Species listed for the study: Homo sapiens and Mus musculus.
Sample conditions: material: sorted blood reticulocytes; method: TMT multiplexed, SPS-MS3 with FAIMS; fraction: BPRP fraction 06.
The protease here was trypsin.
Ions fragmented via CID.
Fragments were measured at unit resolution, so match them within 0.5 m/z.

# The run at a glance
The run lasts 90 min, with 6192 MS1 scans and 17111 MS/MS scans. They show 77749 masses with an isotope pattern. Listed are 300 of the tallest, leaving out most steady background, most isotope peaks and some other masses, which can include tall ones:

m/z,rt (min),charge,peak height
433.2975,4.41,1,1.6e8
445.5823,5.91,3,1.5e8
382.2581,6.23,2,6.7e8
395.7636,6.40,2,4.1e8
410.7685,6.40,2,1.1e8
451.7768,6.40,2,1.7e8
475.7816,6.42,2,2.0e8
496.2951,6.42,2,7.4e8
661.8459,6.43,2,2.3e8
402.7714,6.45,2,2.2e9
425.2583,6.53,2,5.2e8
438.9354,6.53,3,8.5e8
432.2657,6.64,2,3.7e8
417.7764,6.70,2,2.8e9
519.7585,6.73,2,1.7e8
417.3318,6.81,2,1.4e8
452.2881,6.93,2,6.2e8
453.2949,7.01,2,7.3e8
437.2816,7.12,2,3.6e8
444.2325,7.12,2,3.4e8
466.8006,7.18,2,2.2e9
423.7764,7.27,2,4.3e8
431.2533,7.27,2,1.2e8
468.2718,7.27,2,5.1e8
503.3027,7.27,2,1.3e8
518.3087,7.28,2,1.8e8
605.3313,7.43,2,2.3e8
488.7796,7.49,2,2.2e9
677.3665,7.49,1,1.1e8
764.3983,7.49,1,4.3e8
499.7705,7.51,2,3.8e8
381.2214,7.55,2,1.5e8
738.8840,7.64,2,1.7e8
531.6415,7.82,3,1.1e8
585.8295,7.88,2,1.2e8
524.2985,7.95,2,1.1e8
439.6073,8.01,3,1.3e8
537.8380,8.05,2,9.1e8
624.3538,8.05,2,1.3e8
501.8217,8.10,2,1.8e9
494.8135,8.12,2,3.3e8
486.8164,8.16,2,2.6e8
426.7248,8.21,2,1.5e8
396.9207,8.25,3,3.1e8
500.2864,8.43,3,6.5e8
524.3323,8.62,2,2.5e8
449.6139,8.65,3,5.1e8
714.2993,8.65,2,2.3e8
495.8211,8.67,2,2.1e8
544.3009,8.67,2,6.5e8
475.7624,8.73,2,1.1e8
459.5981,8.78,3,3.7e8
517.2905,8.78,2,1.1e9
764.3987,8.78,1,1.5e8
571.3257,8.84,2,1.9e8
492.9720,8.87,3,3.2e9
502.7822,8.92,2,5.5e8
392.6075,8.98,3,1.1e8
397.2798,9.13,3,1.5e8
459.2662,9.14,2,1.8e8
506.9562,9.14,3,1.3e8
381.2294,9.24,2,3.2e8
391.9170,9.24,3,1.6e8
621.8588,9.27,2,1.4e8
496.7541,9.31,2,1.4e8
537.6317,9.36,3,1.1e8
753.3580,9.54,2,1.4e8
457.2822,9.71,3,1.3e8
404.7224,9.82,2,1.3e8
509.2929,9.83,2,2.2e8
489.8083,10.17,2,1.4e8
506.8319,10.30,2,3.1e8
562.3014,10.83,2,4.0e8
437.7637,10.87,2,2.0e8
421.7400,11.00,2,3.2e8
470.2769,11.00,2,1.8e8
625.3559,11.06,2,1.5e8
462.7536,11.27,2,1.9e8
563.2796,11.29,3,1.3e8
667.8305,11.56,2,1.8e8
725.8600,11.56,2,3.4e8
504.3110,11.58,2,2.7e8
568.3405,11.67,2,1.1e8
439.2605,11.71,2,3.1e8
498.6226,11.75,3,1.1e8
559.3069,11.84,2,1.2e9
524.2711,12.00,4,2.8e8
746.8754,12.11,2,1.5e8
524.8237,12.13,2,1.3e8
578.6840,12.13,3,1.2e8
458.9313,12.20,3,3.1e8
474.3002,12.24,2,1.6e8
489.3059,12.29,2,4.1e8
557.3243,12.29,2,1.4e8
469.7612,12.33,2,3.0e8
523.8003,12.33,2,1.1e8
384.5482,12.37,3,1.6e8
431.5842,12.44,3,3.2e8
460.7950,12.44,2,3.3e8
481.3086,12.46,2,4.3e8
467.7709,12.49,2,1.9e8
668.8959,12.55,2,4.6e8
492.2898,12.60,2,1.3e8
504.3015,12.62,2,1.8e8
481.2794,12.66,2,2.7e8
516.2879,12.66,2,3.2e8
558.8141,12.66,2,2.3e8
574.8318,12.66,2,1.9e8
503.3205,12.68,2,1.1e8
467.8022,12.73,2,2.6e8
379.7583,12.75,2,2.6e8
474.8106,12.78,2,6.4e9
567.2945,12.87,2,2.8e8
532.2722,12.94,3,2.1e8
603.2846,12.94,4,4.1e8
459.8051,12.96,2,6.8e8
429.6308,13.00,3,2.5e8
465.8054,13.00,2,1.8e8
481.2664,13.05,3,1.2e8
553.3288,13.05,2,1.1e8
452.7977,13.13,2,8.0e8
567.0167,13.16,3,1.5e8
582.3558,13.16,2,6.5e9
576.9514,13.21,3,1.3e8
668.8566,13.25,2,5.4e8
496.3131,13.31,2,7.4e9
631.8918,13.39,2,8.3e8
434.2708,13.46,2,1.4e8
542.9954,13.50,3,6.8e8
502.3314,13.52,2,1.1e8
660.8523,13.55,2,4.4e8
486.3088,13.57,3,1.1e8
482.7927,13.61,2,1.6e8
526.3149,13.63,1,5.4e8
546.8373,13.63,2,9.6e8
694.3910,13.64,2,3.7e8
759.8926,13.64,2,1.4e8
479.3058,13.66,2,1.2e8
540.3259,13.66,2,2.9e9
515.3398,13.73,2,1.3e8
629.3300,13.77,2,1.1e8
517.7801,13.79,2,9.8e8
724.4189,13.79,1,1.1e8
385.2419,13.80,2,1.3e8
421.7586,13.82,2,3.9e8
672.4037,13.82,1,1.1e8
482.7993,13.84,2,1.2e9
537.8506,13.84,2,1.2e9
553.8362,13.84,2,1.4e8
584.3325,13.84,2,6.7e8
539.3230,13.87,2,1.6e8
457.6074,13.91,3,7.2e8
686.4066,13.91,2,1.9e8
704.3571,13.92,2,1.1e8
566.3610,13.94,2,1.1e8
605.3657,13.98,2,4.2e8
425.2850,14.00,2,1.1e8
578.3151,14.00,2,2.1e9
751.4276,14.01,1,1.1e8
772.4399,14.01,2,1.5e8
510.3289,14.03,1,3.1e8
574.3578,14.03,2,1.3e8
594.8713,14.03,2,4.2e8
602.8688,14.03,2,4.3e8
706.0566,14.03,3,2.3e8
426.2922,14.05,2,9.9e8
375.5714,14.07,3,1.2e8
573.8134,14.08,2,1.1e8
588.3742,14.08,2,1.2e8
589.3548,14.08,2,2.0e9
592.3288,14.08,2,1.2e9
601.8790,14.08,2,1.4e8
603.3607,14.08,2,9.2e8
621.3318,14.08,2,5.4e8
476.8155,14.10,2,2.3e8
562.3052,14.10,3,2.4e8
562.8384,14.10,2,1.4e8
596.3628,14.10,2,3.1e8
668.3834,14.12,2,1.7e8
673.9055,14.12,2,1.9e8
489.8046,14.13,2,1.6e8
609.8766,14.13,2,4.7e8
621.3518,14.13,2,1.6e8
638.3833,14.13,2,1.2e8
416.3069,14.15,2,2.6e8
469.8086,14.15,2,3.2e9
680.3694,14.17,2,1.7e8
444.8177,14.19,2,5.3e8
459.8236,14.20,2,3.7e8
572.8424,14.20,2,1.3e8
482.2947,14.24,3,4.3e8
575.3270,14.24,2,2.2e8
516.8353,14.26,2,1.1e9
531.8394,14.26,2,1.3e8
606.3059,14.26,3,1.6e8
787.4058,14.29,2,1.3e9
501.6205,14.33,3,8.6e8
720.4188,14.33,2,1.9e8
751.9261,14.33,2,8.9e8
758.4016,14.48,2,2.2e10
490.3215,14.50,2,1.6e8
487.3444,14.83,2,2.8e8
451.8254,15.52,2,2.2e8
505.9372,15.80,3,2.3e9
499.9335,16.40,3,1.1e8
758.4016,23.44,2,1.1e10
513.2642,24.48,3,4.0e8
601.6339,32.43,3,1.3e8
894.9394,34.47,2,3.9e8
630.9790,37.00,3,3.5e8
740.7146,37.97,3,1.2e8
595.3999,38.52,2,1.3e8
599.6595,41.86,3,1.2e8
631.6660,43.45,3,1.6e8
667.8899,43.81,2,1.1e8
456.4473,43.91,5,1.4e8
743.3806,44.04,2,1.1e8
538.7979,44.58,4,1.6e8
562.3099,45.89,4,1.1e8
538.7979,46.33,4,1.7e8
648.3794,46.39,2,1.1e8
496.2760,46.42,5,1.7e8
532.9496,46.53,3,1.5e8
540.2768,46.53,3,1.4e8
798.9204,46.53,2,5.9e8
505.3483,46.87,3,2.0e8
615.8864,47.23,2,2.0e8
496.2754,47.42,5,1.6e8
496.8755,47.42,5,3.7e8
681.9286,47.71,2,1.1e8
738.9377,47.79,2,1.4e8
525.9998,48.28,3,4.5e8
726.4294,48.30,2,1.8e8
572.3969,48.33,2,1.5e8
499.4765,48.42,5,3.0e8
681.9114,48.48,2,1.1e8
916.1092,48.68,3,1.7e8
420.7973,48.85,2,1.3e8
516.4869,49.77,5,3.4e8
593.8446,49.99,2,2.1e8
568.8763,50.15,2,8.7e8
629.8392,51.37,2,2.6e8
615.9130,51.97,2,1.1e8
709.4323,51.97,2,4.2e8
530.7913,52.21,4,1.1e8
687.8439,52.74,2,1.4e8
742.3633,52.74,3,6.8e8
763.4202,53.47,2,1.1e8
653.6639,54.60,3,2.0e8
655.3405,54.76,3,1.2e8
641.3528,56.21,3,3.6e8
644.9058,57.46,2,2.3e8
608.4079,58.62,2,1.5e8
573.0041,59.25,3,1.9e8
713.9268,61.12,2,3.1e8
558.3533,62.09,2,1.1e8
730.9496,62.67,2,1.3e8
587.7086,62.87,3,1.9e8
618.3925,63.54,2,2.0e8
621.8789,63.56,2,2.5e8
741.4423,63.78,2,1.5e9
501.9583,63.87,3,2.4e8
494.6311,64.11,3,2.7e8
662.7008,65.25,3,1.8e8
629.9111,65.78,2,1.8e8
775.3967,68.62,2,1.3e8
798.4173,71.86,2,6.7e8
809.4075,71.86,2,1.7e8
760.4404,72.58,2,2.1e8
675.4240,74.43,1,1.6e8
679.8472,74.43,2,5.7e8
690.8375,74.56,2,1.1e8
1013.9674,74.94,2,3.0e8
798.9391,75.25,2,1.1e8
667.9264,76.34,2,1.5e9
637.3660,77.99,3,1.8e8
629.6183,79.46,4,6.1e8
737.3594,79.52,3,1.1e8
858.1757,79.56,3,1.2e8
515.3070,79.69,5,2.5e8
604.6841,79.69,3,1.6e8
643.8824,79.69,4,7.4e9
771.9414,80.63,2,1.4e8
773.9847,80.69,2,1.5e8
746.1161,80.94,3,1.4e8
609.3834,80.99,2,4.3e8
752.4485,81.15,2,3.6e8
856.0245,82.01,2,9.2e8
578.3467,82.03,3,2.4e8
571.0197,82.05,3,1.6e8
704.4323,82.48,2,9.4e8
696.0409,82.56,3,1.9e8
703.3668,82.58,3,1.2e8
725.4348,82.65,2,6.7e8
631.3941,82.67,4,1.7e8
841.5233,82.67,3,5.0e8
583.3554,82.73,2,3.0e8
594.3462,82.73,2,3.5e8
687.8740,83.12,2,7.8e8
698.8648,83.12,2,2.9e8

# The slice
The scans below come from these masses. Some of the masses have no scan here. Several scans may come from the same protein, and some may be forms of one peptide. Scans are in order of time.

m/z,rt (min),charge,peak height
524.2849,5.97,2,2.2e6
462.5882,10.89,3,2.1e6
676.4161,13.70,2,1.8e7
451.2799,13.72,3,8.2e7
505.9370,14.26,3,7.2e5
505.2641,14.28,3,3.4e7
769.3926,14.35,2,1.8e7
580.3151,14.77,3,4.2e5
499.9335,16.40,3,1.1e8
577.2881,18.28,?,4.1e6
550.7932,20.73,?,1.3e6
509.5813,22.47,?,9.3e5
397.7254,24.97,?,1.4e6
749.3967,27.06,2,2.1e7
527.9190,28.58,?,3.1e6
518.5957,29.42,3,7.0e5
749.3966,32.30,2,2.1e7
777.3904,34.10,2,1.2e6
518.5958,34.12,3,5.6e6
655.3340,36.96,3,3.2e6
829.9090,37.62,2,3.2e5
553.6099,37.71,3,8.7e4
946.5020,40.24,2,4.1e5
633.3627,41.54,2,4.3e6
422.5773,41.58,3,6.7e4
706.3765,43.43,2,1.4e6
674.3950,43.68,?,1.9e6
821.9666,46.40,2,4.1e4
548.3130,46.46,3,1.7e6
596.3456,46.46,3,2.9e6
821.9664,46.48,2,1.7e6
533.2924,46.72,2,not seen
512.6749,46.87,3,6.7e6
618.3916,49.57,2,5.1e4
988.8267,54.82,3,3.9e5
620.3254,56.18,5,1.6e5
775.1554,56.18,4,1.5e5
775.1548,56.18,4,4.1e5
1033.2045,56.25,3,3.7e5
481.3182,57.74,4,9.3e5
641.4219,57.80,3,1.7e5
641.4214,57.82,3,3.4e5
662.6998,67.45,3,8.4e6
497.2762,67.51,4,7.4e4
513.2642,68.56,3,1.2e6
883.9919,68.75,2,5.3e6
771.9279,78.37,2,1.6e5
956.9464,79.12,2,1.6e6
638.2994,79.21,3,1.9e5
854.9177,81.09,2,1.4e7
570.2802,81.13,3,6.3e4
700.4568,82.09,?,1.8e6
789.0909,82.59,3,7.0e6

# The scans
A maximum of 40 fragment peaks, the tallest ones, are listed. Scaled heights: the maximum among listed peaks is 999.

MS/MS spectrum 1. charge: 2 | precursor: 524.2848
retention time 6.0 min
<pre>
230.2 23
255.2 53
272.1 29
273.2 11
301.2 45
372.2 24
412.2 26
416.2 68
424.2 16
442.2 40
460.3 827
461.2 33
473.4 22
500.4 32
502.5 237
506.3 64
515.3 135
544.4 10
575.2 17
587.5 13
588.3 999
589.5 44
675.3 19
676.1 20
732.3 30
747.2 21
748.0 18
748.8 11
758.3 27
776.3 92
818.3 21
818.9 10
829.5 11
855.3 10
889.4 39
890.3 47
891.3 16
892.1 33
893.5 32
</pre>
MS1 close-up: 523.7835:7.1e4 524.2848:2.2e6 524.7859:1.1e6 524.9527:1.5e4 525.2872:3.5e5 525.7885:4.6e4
Best candidate: [TMT6plex]-AATDSTPR - very strong
Explained peaks: y2-NH3 at 255.2, y2 at 272.1, b1 at 301.2, b2 at 372.2, y4-H2O at 442.2, y4 at 460.3, y4 isotope at 461.2, b3 at 473.4, precursor-H2O++ at 515.3, b4 at 588.3, b4 isotope at 589.5, b6-H2O at 758.3, b6 at 776.3

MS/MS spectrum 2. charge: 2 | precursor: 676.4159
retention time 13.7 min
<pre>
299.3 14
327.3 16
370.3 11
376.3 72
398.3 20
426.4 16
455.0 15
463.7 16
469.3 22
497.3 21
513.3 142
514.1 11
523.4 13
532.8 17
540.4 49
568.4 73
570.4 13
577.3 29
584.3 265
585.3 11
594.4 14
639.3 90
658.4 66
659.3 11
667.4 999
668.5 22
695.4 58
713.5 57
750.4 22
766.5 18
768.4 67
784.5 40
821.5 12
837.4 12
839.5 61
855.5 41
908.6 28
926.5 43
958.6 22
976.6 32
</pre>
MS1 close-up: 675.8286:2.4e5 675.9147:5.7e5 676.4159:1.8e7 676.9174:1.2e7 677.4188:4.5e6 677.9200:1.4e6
Best candidate: VVAGVATALGHK[TMT6plex] - strong
Explained peaks: y1 at 376.3, a5 at 398.3, a6 at 469.3, b6 at 497.3, y2 at 513.3, y2 isotope at 514.1, y10++ at 577.3, precursor-H2O++ at 667.4, b10 at 839.5, y6 at 855.5, y7-H2O at 908.6, y7 at 926.5, b11-H2O at 958.6, b11 at 976.6

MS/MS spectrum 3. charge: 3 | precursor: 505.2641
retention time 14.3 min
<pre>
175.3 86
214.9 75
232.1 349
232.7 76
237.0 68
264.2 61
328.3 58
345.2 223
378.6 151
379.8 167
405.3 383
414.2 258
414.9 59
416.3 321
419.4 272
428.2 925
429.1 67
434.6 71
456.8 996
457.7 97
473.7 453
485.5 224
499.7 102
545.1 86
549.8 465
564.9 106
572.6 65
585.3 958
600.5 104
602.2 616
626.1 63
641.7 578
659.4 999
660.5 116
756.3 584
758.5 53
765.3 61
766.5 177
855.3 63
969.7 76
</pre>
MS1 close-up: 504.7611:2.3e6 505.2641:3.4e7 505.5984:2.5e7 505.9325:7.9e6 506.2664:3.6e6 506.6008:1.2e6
Best candidate: [TMT6plex]-VNS[Dehydrated]DEVGGEALGR - very weak; alternatively [TMT6plex]-VNSD[Dehydrated]EVGGEALGR - very weak; alternatively [TMT6plex]-VNSDE[Dehydrated]VGGEALGR - very weak
The peaks do not settle the modification site.
Explained peaks, taking the likeliest candidate: y1 at 175.3, y2 at 232.1, y3-NH3 at 328.3, y3 at 345.2, b5++ at 378.6, y8++ at 379.8, y4 at 416.3, b6-H2O++ at 419.4, b6++ at 428.2, b7++ at 456.8, b8++ at 485.5, y5 at 545.1, b9++ at 549.8, b10++ at 585.3, y6 at 602.2, b11++ at 641.7, y7 at 659.4, y7 isotope at 660.5, b5 at 756.3, y8 at 758.5, b6 at 855.3

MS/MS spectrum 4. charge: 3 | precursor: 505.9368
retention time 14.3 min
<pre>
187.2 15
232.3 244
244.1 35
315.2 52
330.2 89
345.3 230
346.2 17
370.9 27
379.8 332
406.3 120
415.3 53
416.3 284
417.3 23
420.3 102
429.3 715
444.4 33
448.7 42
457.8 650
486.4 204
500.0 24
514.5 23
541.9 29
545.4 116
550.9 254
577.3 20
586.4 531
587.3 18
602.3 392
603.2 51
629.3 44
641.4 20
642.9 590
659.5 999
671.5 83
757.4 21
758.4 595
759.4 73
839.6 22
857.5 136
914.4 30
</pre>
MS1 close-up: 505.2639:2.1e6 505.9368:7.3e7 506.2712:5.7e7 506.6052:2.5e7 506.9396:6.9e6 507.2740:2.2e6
Best candidate: [TMT6plex]-VNADEVGGEALGR - very strong
Explained peaks: y2 at 232.3, y7++ at 330.2, y3 at 345.3, y8++ at 379.8, a2 at 415.3, y4 at 416.3, y4 isotope at 417.3, b6-H2O++ at 420.3, b6++ at 429.3, y9++ at 444.4, b7-H2O++ at 448.7, b7++ at 457.8, a3 or b8++ at 486.4, precursor-H2O+++ at 500.0, b3 at 514.5, b9-H2O++ at 541.9, y5 at 545.4, b9++ at 550.9, b10++ at 586.4, y6 at 602.3, y6 isotope at 603.2, b4 at 629.3, b11++ at 642.9, y7 at 659.5, b12++ at 671.5, y8 or b5 at 758.4, b6 at 857.5, b7 at 914.4

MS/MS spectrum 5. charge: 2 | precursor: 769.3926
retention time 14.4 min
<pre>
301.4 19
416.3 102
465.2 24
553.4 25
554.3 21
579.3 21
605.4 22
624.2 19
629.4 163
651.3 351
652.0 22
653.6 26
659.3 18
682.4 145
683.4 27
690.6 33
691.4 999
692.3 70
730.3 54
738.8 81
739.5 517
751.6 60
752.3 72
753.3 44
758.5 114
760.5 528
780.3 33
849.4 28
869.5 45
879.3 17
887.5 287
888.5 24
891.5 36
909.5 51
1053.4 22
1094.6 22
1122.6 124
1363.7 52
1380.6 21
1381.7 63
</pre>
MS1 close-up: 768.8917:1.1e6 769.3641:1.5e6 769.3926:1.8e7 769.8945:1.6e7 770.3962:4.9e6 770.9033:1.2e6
Best candidate: [TMT6plex]-VNADEVGGEALGR and a sodium ion in place of a proton (+21.982 Da), position not fixed by the fragments - strong
Explained peaks: a1 at 301.4, y4 at 416.3, y12++ at 605.4, b4 at 651.3, a5 at 752.3, y8 at 758.5, precursor-H2O++ at 760.5, b5 at 780.3, y9-H2O at 869.5, y9 at 887.5, y9 isotope at 888.5, a9 at 1094.6, b9 at 1122.6, b12 at 1363.7

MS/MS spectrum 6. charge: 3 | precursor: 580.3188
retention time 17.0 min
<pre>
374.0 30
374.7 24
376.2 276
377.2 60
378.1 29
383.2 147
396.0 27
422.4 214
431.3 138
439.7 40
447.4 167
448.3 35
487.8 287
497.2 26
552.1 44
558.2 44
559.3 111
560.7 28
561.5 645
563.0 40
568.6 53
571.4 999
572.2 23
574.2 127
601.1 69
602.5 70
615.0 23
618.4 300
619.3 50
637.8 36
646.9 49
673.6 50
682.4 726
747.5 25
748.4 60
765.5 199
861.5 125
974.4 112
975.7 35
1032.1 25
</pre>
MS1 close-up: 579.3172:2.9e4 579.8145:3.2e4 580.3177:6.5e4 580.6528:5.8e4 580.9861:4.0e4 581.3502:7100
Best candidate: [TMT6plex]-DLSSASAIM[Oxidation]GNAK[TMT6plex] - very strong
Explained peaks: y1 at 376.2, y1 isotope at 377.2, y5++ at 383.2, b6++ at 396.0, b7-H2O++ at 422.4, b7++ at 431.3, y6++ at 439.7, y2 at 447.4, y2 isotope at 448.3, b8++ at 487.8, y3 or b9++ at 561.5, y4 at 618.4, y4 isotope at 619.3, b11-H2O++ at 637.8, b11++ at 646.9, b12++ at 682.4, y5-H2O at 747.5, y5-NH3 at 748.4, y5 at 765.5, b7 at 861.5

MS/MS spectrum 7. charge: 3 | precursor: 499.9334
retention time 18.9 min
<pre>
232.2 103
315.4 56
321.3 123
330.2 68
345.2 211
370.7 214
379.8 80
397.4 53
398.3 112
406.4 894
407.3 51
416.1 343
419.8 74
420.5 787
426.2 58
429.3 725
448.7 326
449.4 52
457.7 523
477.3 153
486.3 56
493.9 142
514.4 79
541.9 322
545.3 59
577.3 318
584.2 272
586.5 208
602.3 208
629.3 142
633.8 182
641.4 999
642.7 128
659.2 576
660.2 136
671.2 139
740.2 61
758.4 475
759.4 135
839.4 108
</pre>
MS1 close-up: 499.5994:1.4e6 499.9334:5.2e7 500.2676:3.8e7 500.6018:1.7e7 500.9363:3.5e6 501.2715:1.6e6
Relative to scan 4, this peptide measures about 18.01 Da lighter. The peaks in common include scan 4's y2, y3, y4, y5, y6, y7, y7++ and y8++. Shifted by that mass, divided by the ion's charge: that scan's b6 to 839.4, b6++ to 420.5, b7++ to 448.7, b9++ to 541.9, b10++ to 577.3.
Best candidate: [TMT6plex]-VNADE[Dehydrated]VGGEALGR - moderate
Explained peaks: y2 at 232.2, y7-H2O++ at 321.3, y7++ at 330.2, y3 at 345.2, y8-H2O++ or b5++ at 370.7, y8++ at 379.8, y4-H2O at 398.3, y4 at 416.1, b6++ at 420.5, b7++ at 448.7, b8++ at 477.3, a3 at 486.3, precursor-H2O+++ at 493.9, b3 at 514.4, b9++ at 541.9, y5 at 545.3, b10++ at 577.3, y6 at 602.3, b4 at 629.3, b11++ at 633.8, y7 at 659.2, y7 isotope at 660.2, b5 at 740.2, y8 at 758.4, y8 isotope at 759.4, b6 at 839.4

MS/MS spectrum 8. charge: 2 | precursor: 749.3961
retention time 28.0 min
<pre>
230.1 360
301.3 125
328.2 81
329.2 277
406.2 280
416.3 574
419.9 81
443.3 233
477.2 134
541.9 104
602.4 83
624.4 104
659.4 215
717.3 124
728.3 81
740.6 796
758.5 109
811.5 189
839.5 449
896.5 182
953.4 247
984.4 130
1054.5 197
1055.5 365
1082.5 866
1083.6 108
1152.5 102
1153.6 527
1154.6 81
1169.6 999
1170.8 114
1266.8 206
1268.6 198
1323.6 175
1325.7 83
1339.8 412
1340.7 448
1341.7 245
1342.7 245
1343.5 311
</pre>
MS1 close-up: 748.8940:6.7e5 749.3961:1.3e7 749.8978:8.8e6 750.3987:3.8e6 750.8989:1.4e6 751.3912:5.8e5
Relative to scan 4, this peptide measures about 18.01 Da lighter. The peaks in common include that scan's y4, y6 and y7. Moved by the same mass: scan 4's b6 to 839.5, b7 to 896.5.
Best candidate: [TMT6plex]-VNAD[Dehydrated]EVGGEALGR - weak; alternatively [TMT6plex]-VNADE[Dehydrated]VGGEALGR - very weak
The peaks do not settle the modification site.
Explained peaks, taking the likeliest candidate: a1 at 301.3, y3-NH3 at 328.2, b1 at 329.2, y4 at 416.3, b2 at 443.3, y6 at 602.4, y7 at 659.4, precursor-H2O++ at 740.6, y8 at 758.5, a6 at 811.5, b6 at 839.5, b7 at 896.5, b8 at 953.4, y10 at 984.4, y11 at 1055.5, b9 at 1082.5, b9 isotope at 1083.6, y12-NH3 at 1152.5, b10 at 1153.6, b10 isotope at 1154.6, y12 at 1169.6, y12 isotope at 1170.8, b11 at 1266.8, b12 at 1323.6

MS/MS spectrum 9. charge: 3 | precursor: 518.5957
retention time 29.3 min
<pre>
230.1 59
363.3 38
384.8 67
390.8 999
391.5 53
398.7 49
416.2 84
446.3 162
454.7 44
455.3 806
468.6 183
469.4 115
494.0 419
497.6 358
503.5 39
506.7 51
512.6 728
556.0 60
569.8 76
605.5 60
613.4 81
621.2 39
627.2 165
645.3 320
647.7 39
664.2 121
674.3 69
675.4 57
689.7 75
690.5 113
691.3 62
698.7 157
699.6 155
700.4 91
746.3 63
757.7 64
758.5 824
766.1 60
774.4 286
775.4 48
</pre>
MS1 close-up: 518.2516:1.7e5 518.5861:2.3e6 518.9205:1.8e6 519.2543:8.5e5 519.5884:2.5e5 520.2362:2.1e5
Best candidate: [TMT6plex]-VNSDEVGGEALGR plus a sodium ion in place of a proton (+21.982 Da), site not determined - strong
Explained peaks: y4 at 416.2, y9-H2O++ at 446.3, y9++ at 455.3, b9++ at 569.8, y12++ at 613.4, b4-H2O at 627.2, b4 at 645.3, b12++ at 690.5, y8 at 758.5

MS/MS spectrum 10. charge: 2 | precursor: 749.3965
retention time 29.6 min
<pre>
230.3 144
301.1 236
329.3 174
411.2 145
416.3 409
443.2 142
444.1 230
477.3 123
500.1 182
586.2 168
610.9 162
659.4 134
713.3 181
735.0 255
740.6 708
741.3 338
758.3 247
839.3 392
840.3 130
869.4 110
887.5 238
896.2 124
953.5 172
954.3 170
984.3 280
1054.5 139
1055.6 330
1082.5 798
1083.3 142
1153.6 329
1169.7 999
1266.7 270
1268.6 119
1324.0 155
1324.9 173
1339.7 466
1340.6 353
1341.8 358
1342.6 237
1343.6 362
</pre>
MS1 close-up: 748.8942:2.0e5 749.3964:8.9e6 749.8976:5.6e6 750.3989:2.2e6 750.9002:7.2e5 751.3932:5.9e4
Against scan 5, this peptide measures about 39.99 Da lighter. Shared peaks include that scan's y4 and y9. Shifted by that mass: scan 5's b9 to 1082.5.
Best candidate: [TMT6plex]-VNAD[Dehydrated]EVGGEALGR - strong
Explained peaks: b1 at 329.3, y4 at 416.3, b2 at 443.2, y7 at 659.4, precursor-H2O++ at 740.6, y9-H2O at 869.4, y9 at 887.5, b8 at 953.5, y11 at 1055.6, b9 at 1082.5, b10 at 1153.6, y12 at 1169.7, b11 at 1266.7

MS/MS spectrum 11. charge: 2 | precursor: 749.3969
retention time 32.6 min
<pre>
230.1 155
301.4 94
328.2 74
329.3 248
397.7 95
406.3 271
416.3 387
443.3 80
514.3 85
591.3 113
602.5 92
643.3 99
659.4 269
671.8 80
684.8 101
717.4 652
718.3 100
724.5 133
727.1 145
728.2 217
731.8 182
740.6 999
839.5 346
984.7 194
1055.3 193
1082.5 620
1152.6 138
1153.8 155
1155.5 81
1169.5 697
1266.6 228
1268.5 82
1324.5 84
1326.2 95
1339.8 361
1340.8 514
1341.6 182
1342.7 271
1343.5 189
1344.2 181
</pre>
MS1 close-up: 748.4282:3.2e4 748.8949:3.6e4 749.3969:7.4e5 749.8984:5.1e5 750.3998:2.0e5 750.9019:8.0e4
Same precursor as scan 10, but 3 min later. Shared peaks include scan 10's b1, b2, b9, b11, y4, y7 and y12.
Best candidate: [TMT6plex]-VNAD[Dehydrated]EVGGEALGR - weak; alternatively [TMT6plex]-VNADE[Dehydrated]VGGEALGR - very weak
The peaks do not settle the modification site.
Explained peaks, taking the likeliest candidate: a1 at 301.4, y3-NH3 at 328.2, b1 at 329.3, y4 at 416.3, b2 at 443.3, b3 at 514.3, y6 at 602.5, y7 at 659.4, precursor-H2O++ at 740.6, b6 at 839.5, y10 at 984.7, b9 at 1082.5, y12-NH3 at 1152.6, y12 at 1169.5, b11 at 1266.6

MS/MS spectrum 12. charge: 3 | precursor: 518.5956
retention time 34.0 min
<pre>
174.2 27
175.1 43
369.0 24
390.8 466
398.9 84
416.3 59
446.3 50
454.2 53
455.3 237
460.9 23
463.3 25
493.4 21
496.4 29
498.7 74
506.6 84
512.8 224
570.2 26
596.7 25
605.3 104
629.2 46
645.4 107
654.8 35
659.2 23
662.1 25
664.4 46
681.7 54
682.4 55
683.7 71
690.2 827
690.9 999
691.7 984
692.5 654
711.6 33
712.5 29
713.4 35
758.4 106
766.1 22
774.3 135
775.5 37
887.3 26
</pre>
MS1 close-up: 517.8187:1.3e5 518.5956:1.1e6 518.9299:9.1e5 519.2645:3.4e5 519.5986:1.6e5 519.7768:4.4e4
The same precursor as scan 9, but 5 min later. A modification may sit on another residue here, which would move the fragments between the two sites. The peaks in common include that scan's b4, b12++, y4 and y9++.
Best candidate: [TMT6plex]-VNSDEVGGEALGR + a sodium ion in place of a proton (+21.982 Da) (site open) - strong
Explained peaks: y1 at 175.1, y8++ at 390.8, y4 at 416.3, y9++ at 455.3, b10++ at 605.3, b4 at 645.4, b12++ at 690.2, b5 at 774.3

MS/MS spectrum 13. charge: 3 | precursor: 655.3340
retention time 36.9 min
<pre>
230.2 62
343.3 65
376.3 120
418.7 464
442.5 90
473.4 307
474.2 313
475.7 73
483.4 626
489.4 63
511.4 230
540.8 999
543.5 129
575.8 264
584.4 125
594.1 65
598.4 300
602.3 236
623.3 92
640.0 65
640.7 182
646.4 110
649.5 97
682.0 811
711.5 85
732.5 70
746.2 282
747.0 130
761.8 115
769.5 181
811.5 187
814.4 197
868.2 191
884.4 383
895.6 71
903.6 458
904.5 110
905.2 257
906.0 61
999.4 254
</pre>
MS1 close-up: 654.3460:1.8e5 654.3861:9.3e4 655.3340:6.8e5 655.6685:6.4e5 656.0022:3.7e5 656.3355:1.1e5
Best candidate: unassigned

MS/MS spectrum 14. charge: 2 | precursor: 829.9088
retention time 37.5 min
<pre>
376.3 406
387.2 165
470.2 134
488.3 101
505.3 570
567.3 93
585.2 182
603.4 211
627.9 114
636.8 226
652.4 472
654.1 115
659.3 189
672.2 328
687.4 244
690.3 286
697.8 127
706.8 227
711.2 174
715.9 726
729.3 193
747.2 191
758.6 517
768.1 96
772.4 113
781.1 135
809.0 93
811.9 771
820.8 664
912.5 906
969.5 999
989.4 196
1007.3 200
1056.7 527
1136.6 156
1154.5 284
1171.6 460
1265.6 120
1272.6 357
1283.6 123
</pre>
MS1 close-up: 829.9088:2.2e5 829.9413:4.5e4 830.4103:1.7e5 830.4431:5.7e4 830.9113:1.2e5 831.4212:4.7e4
Best candidate: DLGTTDSGPYFEK[TMT6plex] - very strong
Explained peaks: y1 at 376.3, b4 at 387.2, b5-H2O at 470.2, b5 or y2-NH3 at 488.3, y2 at 505.3, b6-H2O at 585.2, b6 at 603.4, y9-H2O++ at 627.9, y9++ at 636.8, y3 at 652.4, b7-H2O at 672.2, y10++ at 687.4, b7 at 690.3, y11-H2O++ at 706.8, y11++ at 715.9, b8-H2O at 729.3, b8 at 747.2, y12++ at 772.4, precursor-H2O++ at 820.8, y5 at 912.5, y6 at 969.5, b10-H2O at 989.4, b10 at 1007.3, y7 at 1056.7, b11 or y8-NH3 at 1154.5, y8 at 1171.6, b12-H2O at 1265.6, y9 at 1272.6, b12 at 1283.6

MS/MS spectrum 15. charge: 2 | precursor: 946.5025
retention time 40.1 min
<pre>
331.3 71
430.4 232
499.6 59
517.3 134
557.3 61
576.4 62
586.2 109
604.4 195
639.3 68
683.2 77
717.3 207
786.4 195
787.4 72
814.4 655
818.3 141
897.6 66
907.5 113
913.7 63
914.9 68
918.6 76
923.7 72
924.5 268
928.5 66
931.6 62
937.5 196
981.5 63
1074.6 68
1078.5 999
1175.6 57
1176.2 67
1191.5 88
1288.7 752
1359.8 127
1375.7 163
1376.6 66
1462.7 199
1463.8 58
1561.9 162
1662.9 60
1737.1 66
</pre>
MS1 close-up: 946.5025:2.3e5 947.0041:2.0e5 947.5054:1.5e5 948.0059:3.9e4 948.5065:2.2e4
Best candidate: [TMT6plex]-TVSSPIPYTPSPSSSR - very strong
Explained peaks: b1 at 331.3, b2 at 430.4, b3-H2O at 499.6, b3 at 517.3, a4 at 576.4, b4-H2O at 586.2, b4 at 604.4, b5-H2O at 683.2, y7 at 717.3, a6 at 786.4, b6 at 814.4, y8 at 818.3, precursor-H2O++ at 937.5, y9 at 981.5, b8 at 1074.6, y10 at 1078.5, b9 at 1175.6, y11 at 1191.5, y12 at 1288.7, b11 at 1359.8, y13 at 1375.7, y13 isotope at 1376.6, y14 at 1462.7, y14 isotope at 1463.8, y15 at 1561.9

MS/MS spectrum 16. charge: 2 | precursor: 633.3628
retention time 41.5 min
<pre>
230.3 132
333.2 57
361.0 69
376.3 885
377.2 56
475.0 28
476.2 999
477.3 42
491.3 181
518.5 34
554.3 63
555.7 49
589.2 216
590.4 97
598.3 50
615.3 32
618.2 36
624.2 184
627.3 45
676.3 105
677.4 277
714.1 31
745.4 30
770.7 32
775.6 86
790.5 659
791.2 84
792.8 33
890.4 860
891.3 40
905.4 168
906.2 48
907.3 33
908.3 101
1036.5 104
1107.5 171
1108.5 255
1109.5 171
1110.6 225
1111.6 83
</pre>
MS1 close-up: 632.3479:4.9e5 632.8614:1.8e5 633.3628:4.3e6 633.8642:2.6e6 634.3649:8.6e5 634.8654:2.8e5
Best candidate: [TMT6plex]-MDLSVDK[TMT6plex] - very strong
Explained peaks: a1 at 333.2, b1 at 361.0, y1 at 376.3, y1 isotope at 377.2, b2 at 476.2, b2 isotope at 477.3, y2 at 491.3, b3 at 589.2, precursor-H2O++ at 624.2, b4 at 676.3, y4 at 677.4, b5 at 775.6, y5 at 790.5, b6 at 890.4, b6 isotope at 891.3, y6 at 905.4, y6 isotope at 906.2

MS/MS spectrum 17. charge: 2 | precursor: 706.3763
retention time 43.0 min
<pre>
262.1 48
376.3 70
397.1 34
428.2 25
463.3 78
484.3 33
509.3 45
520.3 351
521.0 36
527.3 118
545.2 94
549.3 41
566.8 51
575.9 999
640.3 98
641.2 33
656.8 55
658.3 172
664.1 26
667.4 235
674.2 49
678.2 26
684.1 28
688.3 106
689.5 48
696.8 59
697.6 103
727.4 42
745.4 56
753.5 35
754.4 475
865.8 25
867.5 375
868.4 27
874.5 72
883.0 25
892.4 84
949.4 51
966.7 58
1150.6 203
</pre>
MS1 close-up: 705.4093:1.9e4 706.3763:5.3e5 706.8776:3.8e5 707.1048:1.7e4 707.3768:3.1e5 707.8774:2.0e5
Best candidate: C[Carbamidomethyl]TPSVISFGSK[TMT6plex] - very strong
Explained peaks: b2 at 262.1, y1 at 376.3, b4-H2O at 428.2, y2 at 463.3, y3 at 520.3, y8++ or b5-H2O at 527.3, b5 at 545.2, y9-H2O++ at 566.8, y9++ at 575.9, b6-H2O at 640.3, b6-H2O isotope at 641.2, b6 at 658.3, y4 at 667.4, precursor-H2O++ at 697.6, b7-H2O at 727.4, b7 at 745.4, y5 at 754.4, y6 at 867.5, y6 isotope at 868.4, b8-H2O at 874.5, b8 at 892.4, b9 at 949.4, y7 at 966.7, y9 at 1150.6

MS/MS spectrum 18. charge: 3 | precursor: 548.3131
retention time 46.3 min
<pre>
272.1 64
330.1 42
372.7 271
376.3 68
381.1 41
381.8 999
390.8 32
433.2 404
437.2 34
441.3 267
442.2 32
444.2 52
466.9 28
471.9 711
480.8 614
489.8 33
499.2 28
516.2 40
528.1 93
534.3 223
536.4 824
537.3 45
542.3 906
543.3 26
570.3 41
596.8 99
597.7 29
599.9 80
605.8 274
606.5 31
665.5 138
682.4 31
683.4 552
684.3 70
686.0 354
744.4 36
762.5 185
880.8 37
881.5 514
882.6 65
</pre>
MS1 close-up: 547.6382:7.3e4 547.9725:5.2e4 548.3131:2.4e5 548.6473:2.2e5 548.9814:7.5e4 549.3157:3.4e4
Best candidate: [TMT6plex]-EPNLPTPMTGK[TMT6plex] - very strong
Explained peaks: y5-H2O++ at 372.7, y1 at 376.3, y5++ at 381.8, b5++ at 390.8, y2 at 433.2, b6++ at 441.3, y7++ at 480.8, b7++ at 489.8, y3 at 534.3, b3 at 570.3, b9-H2O++ at 596.8, b9++ at 605.8, y4 at 665.5, b4 at 683.4, b4 isotope at 684.3, y5-H2O at 744.4, y5 at 762.5, b6 at 881.5, b6 isotope at 882.6

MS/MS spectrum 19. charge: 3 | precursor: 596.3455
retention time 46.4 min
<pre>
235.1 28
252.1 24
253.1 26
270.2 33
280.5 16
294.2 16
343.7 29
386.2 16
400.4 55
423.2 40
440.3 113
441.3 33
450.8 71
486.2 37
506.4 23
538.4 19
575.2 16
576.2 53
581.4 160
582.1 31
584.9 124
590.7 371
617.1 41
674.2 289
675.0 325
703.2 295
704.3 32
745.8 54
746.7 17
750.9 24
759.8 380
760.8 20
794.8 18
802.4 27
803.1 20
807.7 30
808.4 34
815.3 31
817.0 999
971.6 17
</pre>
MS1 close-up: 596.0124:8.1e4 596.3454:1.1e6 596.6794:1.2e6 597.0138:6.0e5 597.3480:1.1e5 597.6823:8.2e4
Best candidate: [TMT6plex]-K[TMT6plex]VITAFNDGLNH - very strong
Explained peaks: y2-H2O at 252.1, y2-NH3 at 253.1, y2 at 270.2, y4-NH3 at 423.2, y4 at 440.3, y4 isotope at 441.3, b4++ at 450.8, precursor-H2O+++ at 590.7, b7++ at 617.1, b8++ at 674.2, b9++ at 703.2, b10++ at 759.8, b11++ at 817.0

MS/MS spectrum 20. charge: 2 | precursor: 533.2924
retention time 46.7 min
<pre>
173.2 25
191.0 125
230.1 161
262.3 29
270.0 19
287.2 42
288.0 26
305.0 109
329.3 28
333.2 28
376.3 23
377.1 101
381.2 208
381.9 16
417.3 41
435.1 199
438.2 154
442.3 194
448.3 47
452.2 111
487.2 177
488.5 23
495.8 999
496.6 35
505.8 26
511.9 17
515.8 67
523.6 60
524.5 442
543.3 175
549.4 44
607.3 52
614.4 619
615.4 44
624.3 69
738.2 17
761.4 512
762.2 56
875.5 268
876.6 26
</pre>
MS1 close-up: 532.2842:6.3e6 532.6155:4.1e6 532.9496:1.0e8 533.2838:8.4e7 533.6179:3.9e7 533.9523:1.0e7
Best candidate: [TMT6plex]-VITAFNDG - very strong
Explained peaks: y2 at 191.0, y3-H2O at 287.2, y3 at 305.0, b1 at 329.3, y4-NH3 at 435.1, b2 at 442.3, y4 at 452.2, precursor-H2O++ at 524.5, b3 at 543.3, y6-NH3 at 607.3, b4 at 614.4, b4 isotope at 615.4, y6 at 624.3, b5 at 761.4, b5 isotope at 762.2, b6 at 875.5, b6 isotope at 876.6

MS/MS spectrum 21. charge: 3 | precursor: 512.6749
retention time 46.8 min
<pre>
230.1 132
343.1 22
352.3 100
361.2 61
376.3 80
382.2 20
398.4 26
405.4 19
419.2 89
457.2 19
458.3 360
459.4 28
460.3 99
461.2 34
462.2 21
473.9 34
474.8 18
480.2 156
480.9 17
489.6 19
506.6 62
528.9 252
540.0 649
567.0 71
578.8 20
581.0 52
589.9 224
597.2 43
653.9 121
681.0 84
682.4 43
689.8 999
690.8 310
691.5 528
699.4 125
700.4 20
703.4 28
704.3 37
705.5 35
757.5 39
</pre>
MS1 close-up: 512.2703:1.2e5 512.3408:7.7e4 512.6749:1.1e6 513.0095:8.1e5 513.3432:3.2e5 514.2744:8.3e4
Best candidate: [TMT6plex]-IDK[TMT6plex]PILK[TMT6plex] and a sodium ion in place of a proton (+21.982 Da), position not fixed by the fragments - strong
Explained peaks: b1 at 343.1, y1 at 376.3, b3++ at 419.2, b2 at 480.2, y5++ at 528.9, b6++ at 581.0, y4-NH3 at 682.4, y4 at 699.4, y4 isotope at 700.4

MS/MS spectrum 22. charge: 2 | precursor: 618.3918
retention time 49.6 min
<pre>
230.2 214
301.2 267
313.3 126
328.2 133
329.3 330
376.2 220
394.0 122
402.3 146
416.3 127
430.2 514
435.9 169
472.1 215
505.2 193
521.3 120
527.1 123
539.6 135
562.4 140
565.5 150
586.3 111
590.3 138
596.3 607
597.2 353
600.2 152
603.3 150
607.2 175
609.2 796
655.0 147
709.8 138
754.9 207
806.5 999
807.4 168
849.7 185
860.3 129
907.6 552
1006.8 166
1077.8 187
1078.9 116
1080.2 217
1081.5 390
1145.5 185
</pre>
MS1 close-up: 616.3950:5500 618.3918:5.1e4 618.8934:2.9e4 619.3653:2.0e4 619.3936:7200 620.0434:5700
Best candidate: [TMT6plex]-VTPFSVK[TMT6plex] - moderate
Explained peaks: a1 at 301.2, b1 at 329.3, y1 at 376.2, a2 at 402.3, b2 at 430.2, y3 at 562.4, precursor-H2O++ at 609.2, y5 at 806.5, y5 isotope at 807.4, y6 at 907.6

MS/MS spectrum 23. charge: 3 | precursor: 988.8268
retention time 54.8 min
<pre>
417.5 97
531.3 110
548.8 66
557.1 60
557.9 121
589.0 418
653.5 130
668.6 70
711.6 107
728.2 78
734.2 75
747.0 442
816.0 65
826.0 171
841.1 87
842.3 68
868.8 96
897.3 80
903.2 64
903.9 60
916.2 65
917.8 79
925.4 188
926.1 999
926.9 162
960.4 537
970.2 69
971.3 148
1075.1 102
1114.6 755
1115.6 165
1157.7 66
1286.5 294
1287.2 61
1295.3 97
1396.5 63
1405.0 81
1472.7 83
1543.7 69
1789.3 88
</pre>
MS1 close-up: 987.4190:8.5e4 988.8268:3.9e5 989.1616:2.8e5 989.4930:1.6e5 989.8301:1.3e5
Best candidate: [TMT6plex]-K[TMT6plex]MDIDDGTSAWGDPNSYNYK[TMT6plex] - very strong
Explained peaks: b3++ at 417.5, b5++ at 531.3, y7++ at 557.9, b6++ at 589.0, y3 at 653.5, b9++ at 711.6, b10++ at 747.0, y12++ at 816.0, b12++ at 868.8, y5 at 903.2, b13++ at 926.1, b16++ at 1075.1, y7 at 1114.6, y7 isotope at 1115.6, y9 at 1286.5, b19++ at 1295.3, y10 at 1472.7, y11 at 1543.7

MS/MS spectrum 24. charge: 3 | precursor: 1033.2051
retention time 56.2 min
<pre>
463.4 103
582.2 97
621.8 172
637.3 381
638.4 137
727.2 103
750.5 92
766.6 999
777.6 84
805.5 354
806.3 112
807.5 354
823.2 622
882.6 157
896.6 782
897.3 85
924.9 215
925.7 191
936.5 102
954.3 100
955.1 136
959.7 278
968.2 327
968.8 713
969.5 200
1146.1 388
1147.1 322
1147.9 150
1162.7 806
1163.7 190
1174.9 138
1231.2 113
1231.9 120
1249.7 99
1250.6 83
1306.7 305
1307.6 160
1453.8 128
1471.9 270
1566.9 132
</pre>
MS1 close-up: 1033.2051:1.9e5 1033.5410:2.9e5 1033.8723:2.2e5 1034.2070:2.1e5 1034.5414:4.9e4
Best candidate: [TMT6plex]-SMK[TMT6plex]PPGGESSDLFGSPEEGISSSK[TMT6plex] - very strong
Explained peaks: y2 at 463.4, b8++ at 621.8, y4 at 637.3, y4 isotope at 638.4, y12++ at 727.2, y5 at 750.5, b11++ at 766.6, a3 at 777.6, b3 at 805.5, y6 at 807.5, b12++ at 823.2, b13++ at 896.6, b14++ at 924.9, y7 at 936.5, b15-H2O++ at 959.7, b15++ at 968.8, b18++ at 1146.1, y9 at 1162.7, y9 isotope at 1163.7, b19++ at 1174.9, b20++ at 1231.2, y10 at 1249.7, y10 isotope at 1250.6, y11 at 1306.7, y11 isotope at 1307.6, y12 at 1453.8, y13 at 1566.9

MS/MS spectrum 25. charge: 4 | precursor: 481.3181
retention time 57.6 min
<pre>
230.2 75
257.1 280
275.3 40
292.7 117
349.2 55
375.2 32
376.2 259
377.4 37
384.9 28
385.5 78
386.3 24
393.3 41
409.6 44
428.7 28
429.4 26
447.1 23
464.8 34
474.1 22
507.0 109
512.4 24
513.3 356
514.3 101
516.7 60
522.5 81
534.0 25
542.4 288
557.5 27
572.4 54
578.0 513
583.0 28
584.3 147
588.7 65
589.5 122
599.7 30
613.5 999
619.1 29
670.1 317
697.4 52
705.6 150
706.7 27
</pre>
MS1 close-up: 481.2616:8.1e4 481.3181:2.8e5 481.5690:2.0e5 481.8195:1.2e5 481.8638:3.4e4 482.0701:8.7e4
Best candidate: [TMT6plex]-K[TMT6plex]VVAGVAAALAHK[TMT6plex] - very strong
Explained peaks: y2++ at 257.1, y3++ at 292.7, y1 at 376.2, y1 isotope at 377.4, b6++ at 507.0, y2 at 513.3, y2 isotope at 514.3, b7++ at 542.4, b8++ at 578.0, y3 at 584.3, b9++ at 613.5, b10++ at 670.1, y4 at 697.4, b11++ at 705.6

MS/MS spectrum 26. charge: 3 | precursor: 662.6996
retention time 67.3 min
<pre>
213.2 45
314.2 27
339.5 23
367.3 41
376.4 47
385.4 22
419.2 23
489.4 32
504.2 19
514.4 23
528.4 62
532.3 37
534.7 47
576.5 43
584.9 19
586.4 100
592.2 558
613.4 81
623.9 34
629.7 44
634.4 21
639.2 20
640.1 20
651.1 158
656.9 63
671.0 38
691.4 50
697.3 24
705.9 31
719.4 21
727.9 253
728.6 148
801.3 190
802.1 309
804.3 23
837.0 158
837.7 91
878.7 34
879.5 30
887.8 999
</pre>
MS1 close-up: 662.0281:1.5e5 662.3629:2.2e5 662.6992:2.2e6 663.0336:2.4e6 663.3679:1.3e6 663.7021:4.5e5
Best candidate: VITAFNDGLNHLDSLK[TMT6plex] - very strong
Explained peaks: b2 at 213.2, b3 at 314.2, b4-H2O at 367.3, y1 at 376.4, b4 at 385.4, y2 at 489.4, y7++ at 528.4, b5 at 532.3, y3 at 576.5, y14-H2O+++ or y14-NH3+++ at 586.4, b11++ or y14+++ at 592.2, y9++ at 613.4, y10++ at 671.0, y4 at 691.4, b13++ at 705.9, y11++ at 727.9, y12++ at 801.3, y13++ at 837.0, y14++ at 887.8

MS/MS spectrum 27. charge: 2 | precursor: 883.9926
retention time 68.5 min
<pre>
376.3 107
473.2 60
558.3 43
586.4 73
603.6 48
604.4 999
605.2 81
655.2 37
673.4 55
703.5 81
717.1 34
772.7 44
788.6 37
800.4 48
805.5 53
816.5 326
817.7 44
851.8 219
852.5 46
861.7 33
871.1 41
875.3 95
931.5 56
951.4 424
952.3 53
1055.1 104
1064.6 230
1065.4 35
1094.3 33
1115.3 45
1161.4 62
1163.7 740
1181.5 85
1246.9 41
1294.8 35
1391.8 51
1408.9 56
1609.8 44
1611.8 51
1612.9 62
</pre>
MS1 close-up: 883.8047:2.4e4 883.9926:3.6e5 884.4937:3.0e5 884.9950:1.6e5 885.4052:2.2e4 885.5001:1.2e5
Best candidate: [TMT6plex]-ENLSYDLVPMK[TMT6plex] - very strong
Explained peaks: y1 at 376.3, b2 at 473.2, a3 at 558.3, y3 at 604.4, y3 isotope at 605.2, b4-H2O at 655.2, b4 at 673.4, y4 at 703.5, y5 at 816.5, y5 isotope at 817.7, precursor-H2O++ at 875.3, y6 at 931.5, b6 at 951.4, b6 isotope at 952.3, b7 at 1064.6, b8 at 1163.7, y8 at 1181.5, y9 at 1294.8, y10 at 1408.9

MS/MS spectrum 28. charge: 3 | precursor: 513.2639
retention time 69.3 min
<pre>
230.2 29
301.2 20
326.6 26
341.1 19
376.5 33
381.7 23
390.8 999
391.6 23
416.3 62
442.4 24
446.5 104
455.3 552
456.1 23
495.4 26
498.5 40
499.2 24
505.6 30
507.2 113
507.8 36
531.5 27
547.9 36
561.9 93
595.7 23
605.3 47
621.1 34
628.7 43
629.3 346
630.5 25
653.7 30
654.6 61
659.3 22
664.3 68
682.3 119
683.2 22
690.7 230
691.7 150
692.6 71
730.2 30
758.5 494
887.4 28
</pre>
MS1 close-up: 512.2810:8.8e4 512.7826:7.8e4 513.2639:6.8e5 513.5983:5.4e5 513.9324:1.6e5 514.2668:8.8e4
Same neutral mass as scan 5, in a different charge state, but 55 min later. A modification may sit on another residue here, which would move the fragments between the two sites. Recurring here: scan 5's y4, y8 and y12++.
Best candidate: [TMT6plex]-VNADEVGGEALGR with a sodium ion in place of a proton (+21.982 Da) (unlocalised) - strong
Explained peaks: a1 at 301.2, b5++ at 390.8, y4 at 416.3, y9-H2O++ at 446.5, y9++ at 455.3, precursor-H2O+++ at 507.2, b9++ at 561.9, y12++ at 605.3, b4 at 629.3, b4 isotope at 630.5, y7 at 659.3, b12++ at 682.3, y8 at 758.5

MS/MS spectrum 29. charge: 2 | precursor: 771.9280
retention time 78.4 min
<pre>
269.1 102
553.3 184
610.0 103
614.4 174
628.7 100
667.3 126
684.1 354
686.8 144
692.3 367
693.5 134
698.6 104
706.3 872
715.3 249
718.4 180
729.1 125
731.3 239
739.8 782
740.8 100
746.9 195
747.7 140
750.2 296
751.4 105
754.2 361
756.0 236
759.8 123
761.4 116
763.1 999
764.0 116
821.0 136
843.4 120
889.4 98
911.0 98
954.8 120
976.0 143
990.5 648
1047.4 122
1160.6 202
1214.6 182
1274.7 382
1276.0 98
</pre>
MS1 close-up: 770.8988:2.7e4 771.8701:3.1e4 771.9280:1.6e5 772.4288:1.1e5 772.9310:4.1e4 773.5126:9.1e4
Best candidate: [TMT6plex]-VITAFNDGLNHL - very strong
Explained peaks: y2 at 269.1, y5 at 553.3, b4 at 614.4, b11++ at 706.3, b5 at 761.4, precursor-H2O++ at 763.1, b7 at 990.5, b9 at 1160.6, y11 at 1214.6, b10 at 1274.7

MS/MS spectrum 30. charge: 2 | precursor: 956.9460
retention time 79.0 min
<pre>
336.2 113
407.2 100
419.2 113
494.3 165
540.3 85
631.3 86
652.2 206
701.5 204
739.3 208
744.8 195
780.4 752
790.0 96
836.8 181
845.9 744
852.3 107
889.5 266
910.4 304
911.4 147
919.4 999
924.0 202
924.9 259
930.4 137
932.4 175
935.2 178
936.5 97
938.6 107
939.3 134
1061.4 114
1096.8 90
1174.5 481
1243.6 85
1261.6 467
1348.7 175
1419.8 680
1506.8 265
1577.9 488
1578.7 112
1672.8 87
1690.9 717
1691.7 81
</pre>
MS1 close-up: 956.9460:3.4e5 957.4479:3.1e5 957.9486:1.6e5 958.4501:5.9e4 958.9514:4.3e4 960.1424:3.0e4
Best candidate: [TMT6plex]-YFDSFGDLSSASAIM[Oxidation]G - very strong
Explained peaks: y3 at 336.2, y4 at 407.2, y5 at 494.3, b2 at 540.3, y7 at 652.2, y8 at 739.3, b5 at 889.5, b8 at 1174.5, b9-H2O at 1243.6, b9 at 1261.6, b10 at 1348.7, b11 at 1419.8, b12 at 1506.8, b13 at 1577.9, b13 isotope at 1578.7, b14-H2O at 1672.8, b14 at 1690.9, b14 isotope at 1691.7

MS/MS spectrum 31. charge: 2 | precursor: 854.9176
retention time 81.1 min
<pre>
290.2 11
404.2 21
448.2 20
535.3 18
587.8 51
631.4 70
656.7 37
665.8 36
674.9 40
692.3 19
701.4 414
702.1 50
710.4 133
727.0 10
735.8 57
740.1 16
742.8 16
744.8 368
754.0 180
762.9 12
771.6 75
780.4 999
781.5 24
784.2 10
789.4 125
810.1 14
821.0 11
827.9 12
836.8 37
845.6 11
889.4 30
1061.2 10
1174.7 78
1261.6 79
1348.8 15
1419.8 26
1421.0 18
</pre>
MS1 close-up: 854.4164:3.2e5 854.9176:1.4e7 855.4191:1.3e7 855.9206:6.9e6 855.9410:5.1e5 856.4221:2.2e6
Relative to scan 30, the neutral mass is about 204.06 Da lighter. The peaks in common include that scan's b5, b8, b9 and b11. Shifted by that mass: scan 30's y5 to 290.2 (y3 here), y7 to 448.2 (y5 here), y8 to 535.3 (y6 here).
Best candidate: [TMT6plex]-YFDSFGDLSSASAI - strong
Explained peaks: y3 at 290.2, y5 at 448.2, y6 at 535.3, b5 at 889.4, b8 at 1174.7, b9 at 1261.6, b11 at 1419.8, b11 isotope at 1421.0

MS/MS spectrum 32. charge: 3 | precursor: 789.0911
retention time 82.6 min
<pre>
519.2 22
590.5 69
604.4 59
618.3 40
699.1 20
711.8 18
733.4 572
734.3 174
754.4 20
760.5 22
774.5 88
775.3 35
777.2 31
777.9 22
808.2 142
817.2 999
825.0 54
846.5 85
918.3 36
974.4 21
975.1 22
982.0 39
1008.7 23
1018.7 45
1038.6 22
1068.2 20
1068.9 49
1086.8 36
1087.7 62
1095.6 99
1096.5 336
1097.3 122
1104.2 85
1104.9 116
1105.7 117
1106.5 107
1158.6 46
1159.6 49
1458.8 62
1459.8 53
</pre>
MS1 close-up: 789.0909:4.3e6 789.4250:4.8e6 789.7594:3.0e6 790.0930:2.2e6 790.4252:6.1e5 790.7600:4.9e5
Best candidate: [TMT6plex]-TSTVDLPIESQLLWQLDR with a sodium ion in place of a proton (+21.982 Da); the site is not settled - weak
Explained peaks: b3 at 519.2, b9++ at 604.4, b4 at 618.3, b5 at 733.4, b5 isotope at 734.3, y12++ at 760.5, y13-H2O++ at 808.2, y13++ at 817.2, b13++ at 825.0, b6 at 846.5, b14++ at 918.3, y16++ at 974.4, b15++ at 982.0, b17++ at 1096.5, y9 at 1158.6

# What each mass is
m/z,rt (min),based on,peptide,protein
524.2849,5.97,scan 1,[TMT6plex]-AATDSTPR,Jpt2
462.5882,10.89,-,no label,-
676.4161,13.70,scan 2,VVAGVATALGHK[TMT6plex],a variant or close relative of Hbb-b1
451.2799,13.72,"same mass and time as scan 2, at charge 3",VVAGVATALGHK[TMT6plex],a variant or close relative of Hbb-b1
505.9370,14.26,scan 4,[TMT6plex]-VNADEVGGEALGR,a variant or close relative of Hbb-b1
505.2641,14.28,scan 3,[TMT6plex]-VNS[Dehydrated]DEVGGEALGR (site uncertain),Hbb-b1 (or a close relative)
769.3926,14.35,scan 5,[TMT6plex]-VNADEVGGEALGR with a sodium ion in place of a proton (+21.982 Da) (unlocalised),a variant or close relative of Hbb-b1
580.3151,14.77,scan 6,[TMT6plex]-DLSSASAIM[Oxidation]GNAK[TMT6plex],Hbb-b1 (or a close relative)
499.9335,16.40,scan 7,[TMT6plex]-VNADE[Dehydrated]VGGEALGR (uncertain),"a variant or close relative of Hbb-b1, if the peptide is right"
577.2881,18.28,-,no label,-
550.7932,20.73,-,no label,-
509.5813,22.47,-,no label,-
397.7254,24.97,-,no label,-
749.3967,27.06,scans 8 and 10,[TMT6plex]-VNAD[Dehydrated]EVGGEALGR,a variant or close relative of Hbb-b1
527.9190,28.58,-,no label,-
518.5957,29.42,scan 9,[TMT6plex]-VNSDEVGGEALGR with a sodium ion in place of a proton (+21.982 Da); the site is not settled,Hbb-b1 (or a close relative)
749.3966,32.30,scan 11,[TMT6plex]-VNAD[Dehydrated]EVGGEALGR (site uncertain),a variant or close relative of Hbb-b1
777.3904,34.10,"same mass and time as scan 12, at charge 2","[TMT6plex]-VNSDEVGGEALGR, carrying a sodium ion in place of a proton (+21.982 Da) at an undetermined site",Hbb-b1 (or a close relative)
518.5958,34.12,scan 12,[TMT6plex]-VNSDEVGGEALGR + a sodium ion in place of a proton (+21.982 Da) (site open),Hbb-b1 (or a close relative)
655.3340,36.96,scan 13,no label,-
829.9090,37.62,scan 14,DLGTTDSGPYFEK[TMT6plex],Tnrc6b
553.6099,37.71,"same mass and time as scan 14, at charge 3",DLGTTDSGPYFEK[TMT6plex],Tnrc6b
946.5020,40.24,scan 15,[TMT6plex]-TVSSPIPYTPSPSSSR,Ccdc6
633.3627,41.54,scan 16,[TMT6plex]-MDLSVDK[TMT6plex],Tnrc6b
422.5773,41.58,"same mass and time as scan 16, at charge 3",[TMT6plex]-MDLSVDK[TMT6plex],Tnrc6b
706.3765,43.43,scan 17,C[Carbamidomethyl]TPSVISFGSK[TMT6plex],Hsph1
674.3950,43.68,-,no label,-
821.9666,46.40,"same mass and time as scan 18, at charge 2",[TMT6plex]-EPNLPTPMTGK[TMT6plex],Tnrc6b
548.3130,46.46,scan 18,[TMT6plex]-EPNLPTPMTGK[TMT6plex],Tnrc6b
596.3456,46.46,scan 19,[TMT6plex]-K[TMT6plex]VITAFNDGLNH,Hbb-b1 (or a close relative)
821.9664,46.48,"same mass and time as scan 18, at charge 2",[TMT6plex]-EPNLPTPMTGK[TMT6plex],Tnrc6b
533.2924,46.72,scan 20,[TMT6plex]-VITAFNDG,Hbb-b1 (or a close relative)
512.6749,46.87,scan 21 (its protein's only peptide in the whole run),[TMT6plex]-IDK[TMT6plex]PILK[TMT6plex] + a sodium ion in place of a proton (+21.982 Da) (site open),Rpl8 (or a close relative) (rests on one peptide)
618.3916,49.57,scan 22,[TMT6plex]-VTPFSVK[TMT6plex] (uncertain),"Abcc5, if the peptide is right"
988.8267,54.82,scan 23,[TMT6plex]-K[TMT6plex]MDIDDGTSAWGDPNSYNYK[TMT6plex],Tnrc6b
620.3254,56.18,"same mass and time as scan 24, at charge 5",[TMT6plex]-SMK[TMT6plex]PPGGESSDLFGSPEEGISSSK[TMT6plex],Jpt2
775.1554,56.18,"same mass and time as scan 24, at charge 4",[TMT6plex]-SMK[TMT6plex]PPGGESSDLFGSPEEGISSSK[TMT6plex],Jpt2
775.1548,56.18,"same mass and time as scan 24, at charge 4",[TMT6plex]-SMK[TMT6plex]PPGGESSDLFGSPEEGISSSK[TMT6plex],Jpt2
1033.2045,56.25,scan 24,[TMT6plex]-SMK[TMT6plex]PPGGESSDLFGSPEEGISSSK[TMT6plex],Jpt2
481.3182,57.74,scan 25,[TMT6plex]-K[TMT6plex]VVAGVAAALAHK[TMT6plex],a variant or close relative of Hbb-b1
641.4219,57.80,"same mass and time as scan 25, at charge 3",[TMT6plex]-K[TMT6plex]VVAGVAAALAHK[TMT6plex],a variant or close relative of Hbb-b1
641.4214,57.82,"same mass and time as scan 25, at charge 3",[TMT6plex]-K[TMT6plex]VVAGVAAALAHK[TMT6plex],a variant or close relative of Hbb-b1
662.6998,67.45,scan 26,VITAFNDGLNHLDSLK[TMT6plex],Hbb-b1 (or a close relative)
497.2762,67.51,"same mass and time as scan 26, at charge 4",VITAFNDGLNHLDSLK[TMT6plex],Hbb-b1 (or a close relative)
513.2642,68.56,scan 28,"[TMT6plex]-VNADEVGGEALGR, carrying a sodium ion in place of a proton (+21.982 Da) at an undetermined site",a variant or close relative of Hbb-b1
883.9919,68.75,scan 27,[TMT6plex]-ENLSYDLVPMK[TMT6plex],Hsph1
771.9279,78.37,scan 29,[TMT6plex]-VITAFNDGLNHL,Hbb-b1 (or a close relative)
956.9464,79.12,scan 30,[TMT6plex]-YFDSFGDLSSASAIM[Oxidation]G,Hbb-b1 (or a close relative)
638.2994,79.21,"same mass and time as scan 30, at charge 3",[TMT6plex]-YFDSFGDLSSASAIM[Oxidation]G,Hbb-b1 (or a close relative)
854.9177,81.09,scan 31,[TMT6plex]-YFDSFGDLSSASAI,Hbb-b1 (or a close relative)
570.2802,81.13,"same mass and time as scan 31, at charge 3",[TMT6plex]-YFDSFGDLSSASAI,Hbb-b1 (or a close relative)
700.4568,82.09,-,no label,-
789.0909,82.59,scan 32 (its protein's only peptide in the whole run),"[TMT6plex]-TSTVDLPIESQLLWQLDR and a sodium ion in place of a proton (+21.982 Da), position not fixed by the fragments (only a guess)","Hspa4, if the peptide is right (rests on one peptide)"

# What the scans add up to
- Scans 1 and 24: 2 peptides of Jupiter microtubule associated homolog 2 (Jpt2, Q6PGH2). These scans cover residues 16-39 and 129-136 of its 190 residues.
- Scans 2, 3, 4, 5, 6, 8, 9, 10, 11, 12, 19, 20, 25, 26, 28, 29, 30 and 31: 11 peptides of Hemoglobin subunit beta-1 (Hbb-b1, P02088) or of its close relatives. Scan 7 may belong here too.
- Scans 14, 16, 18 and 23: 4 peptides of Trinucleotide repeat-containing gene 6B protein (Tnrc6b, Q8BKI2). These scans cover residues 920-939, 956-966, 1117-1123 and 1155-1167 of its 1810 residues.
- Scans 17 and 27: 2 peptides of Heat shock protein 105 kDa (Hsph1, Q61699). These scans cover residues 34-44 and 85-95 of its 858 residues.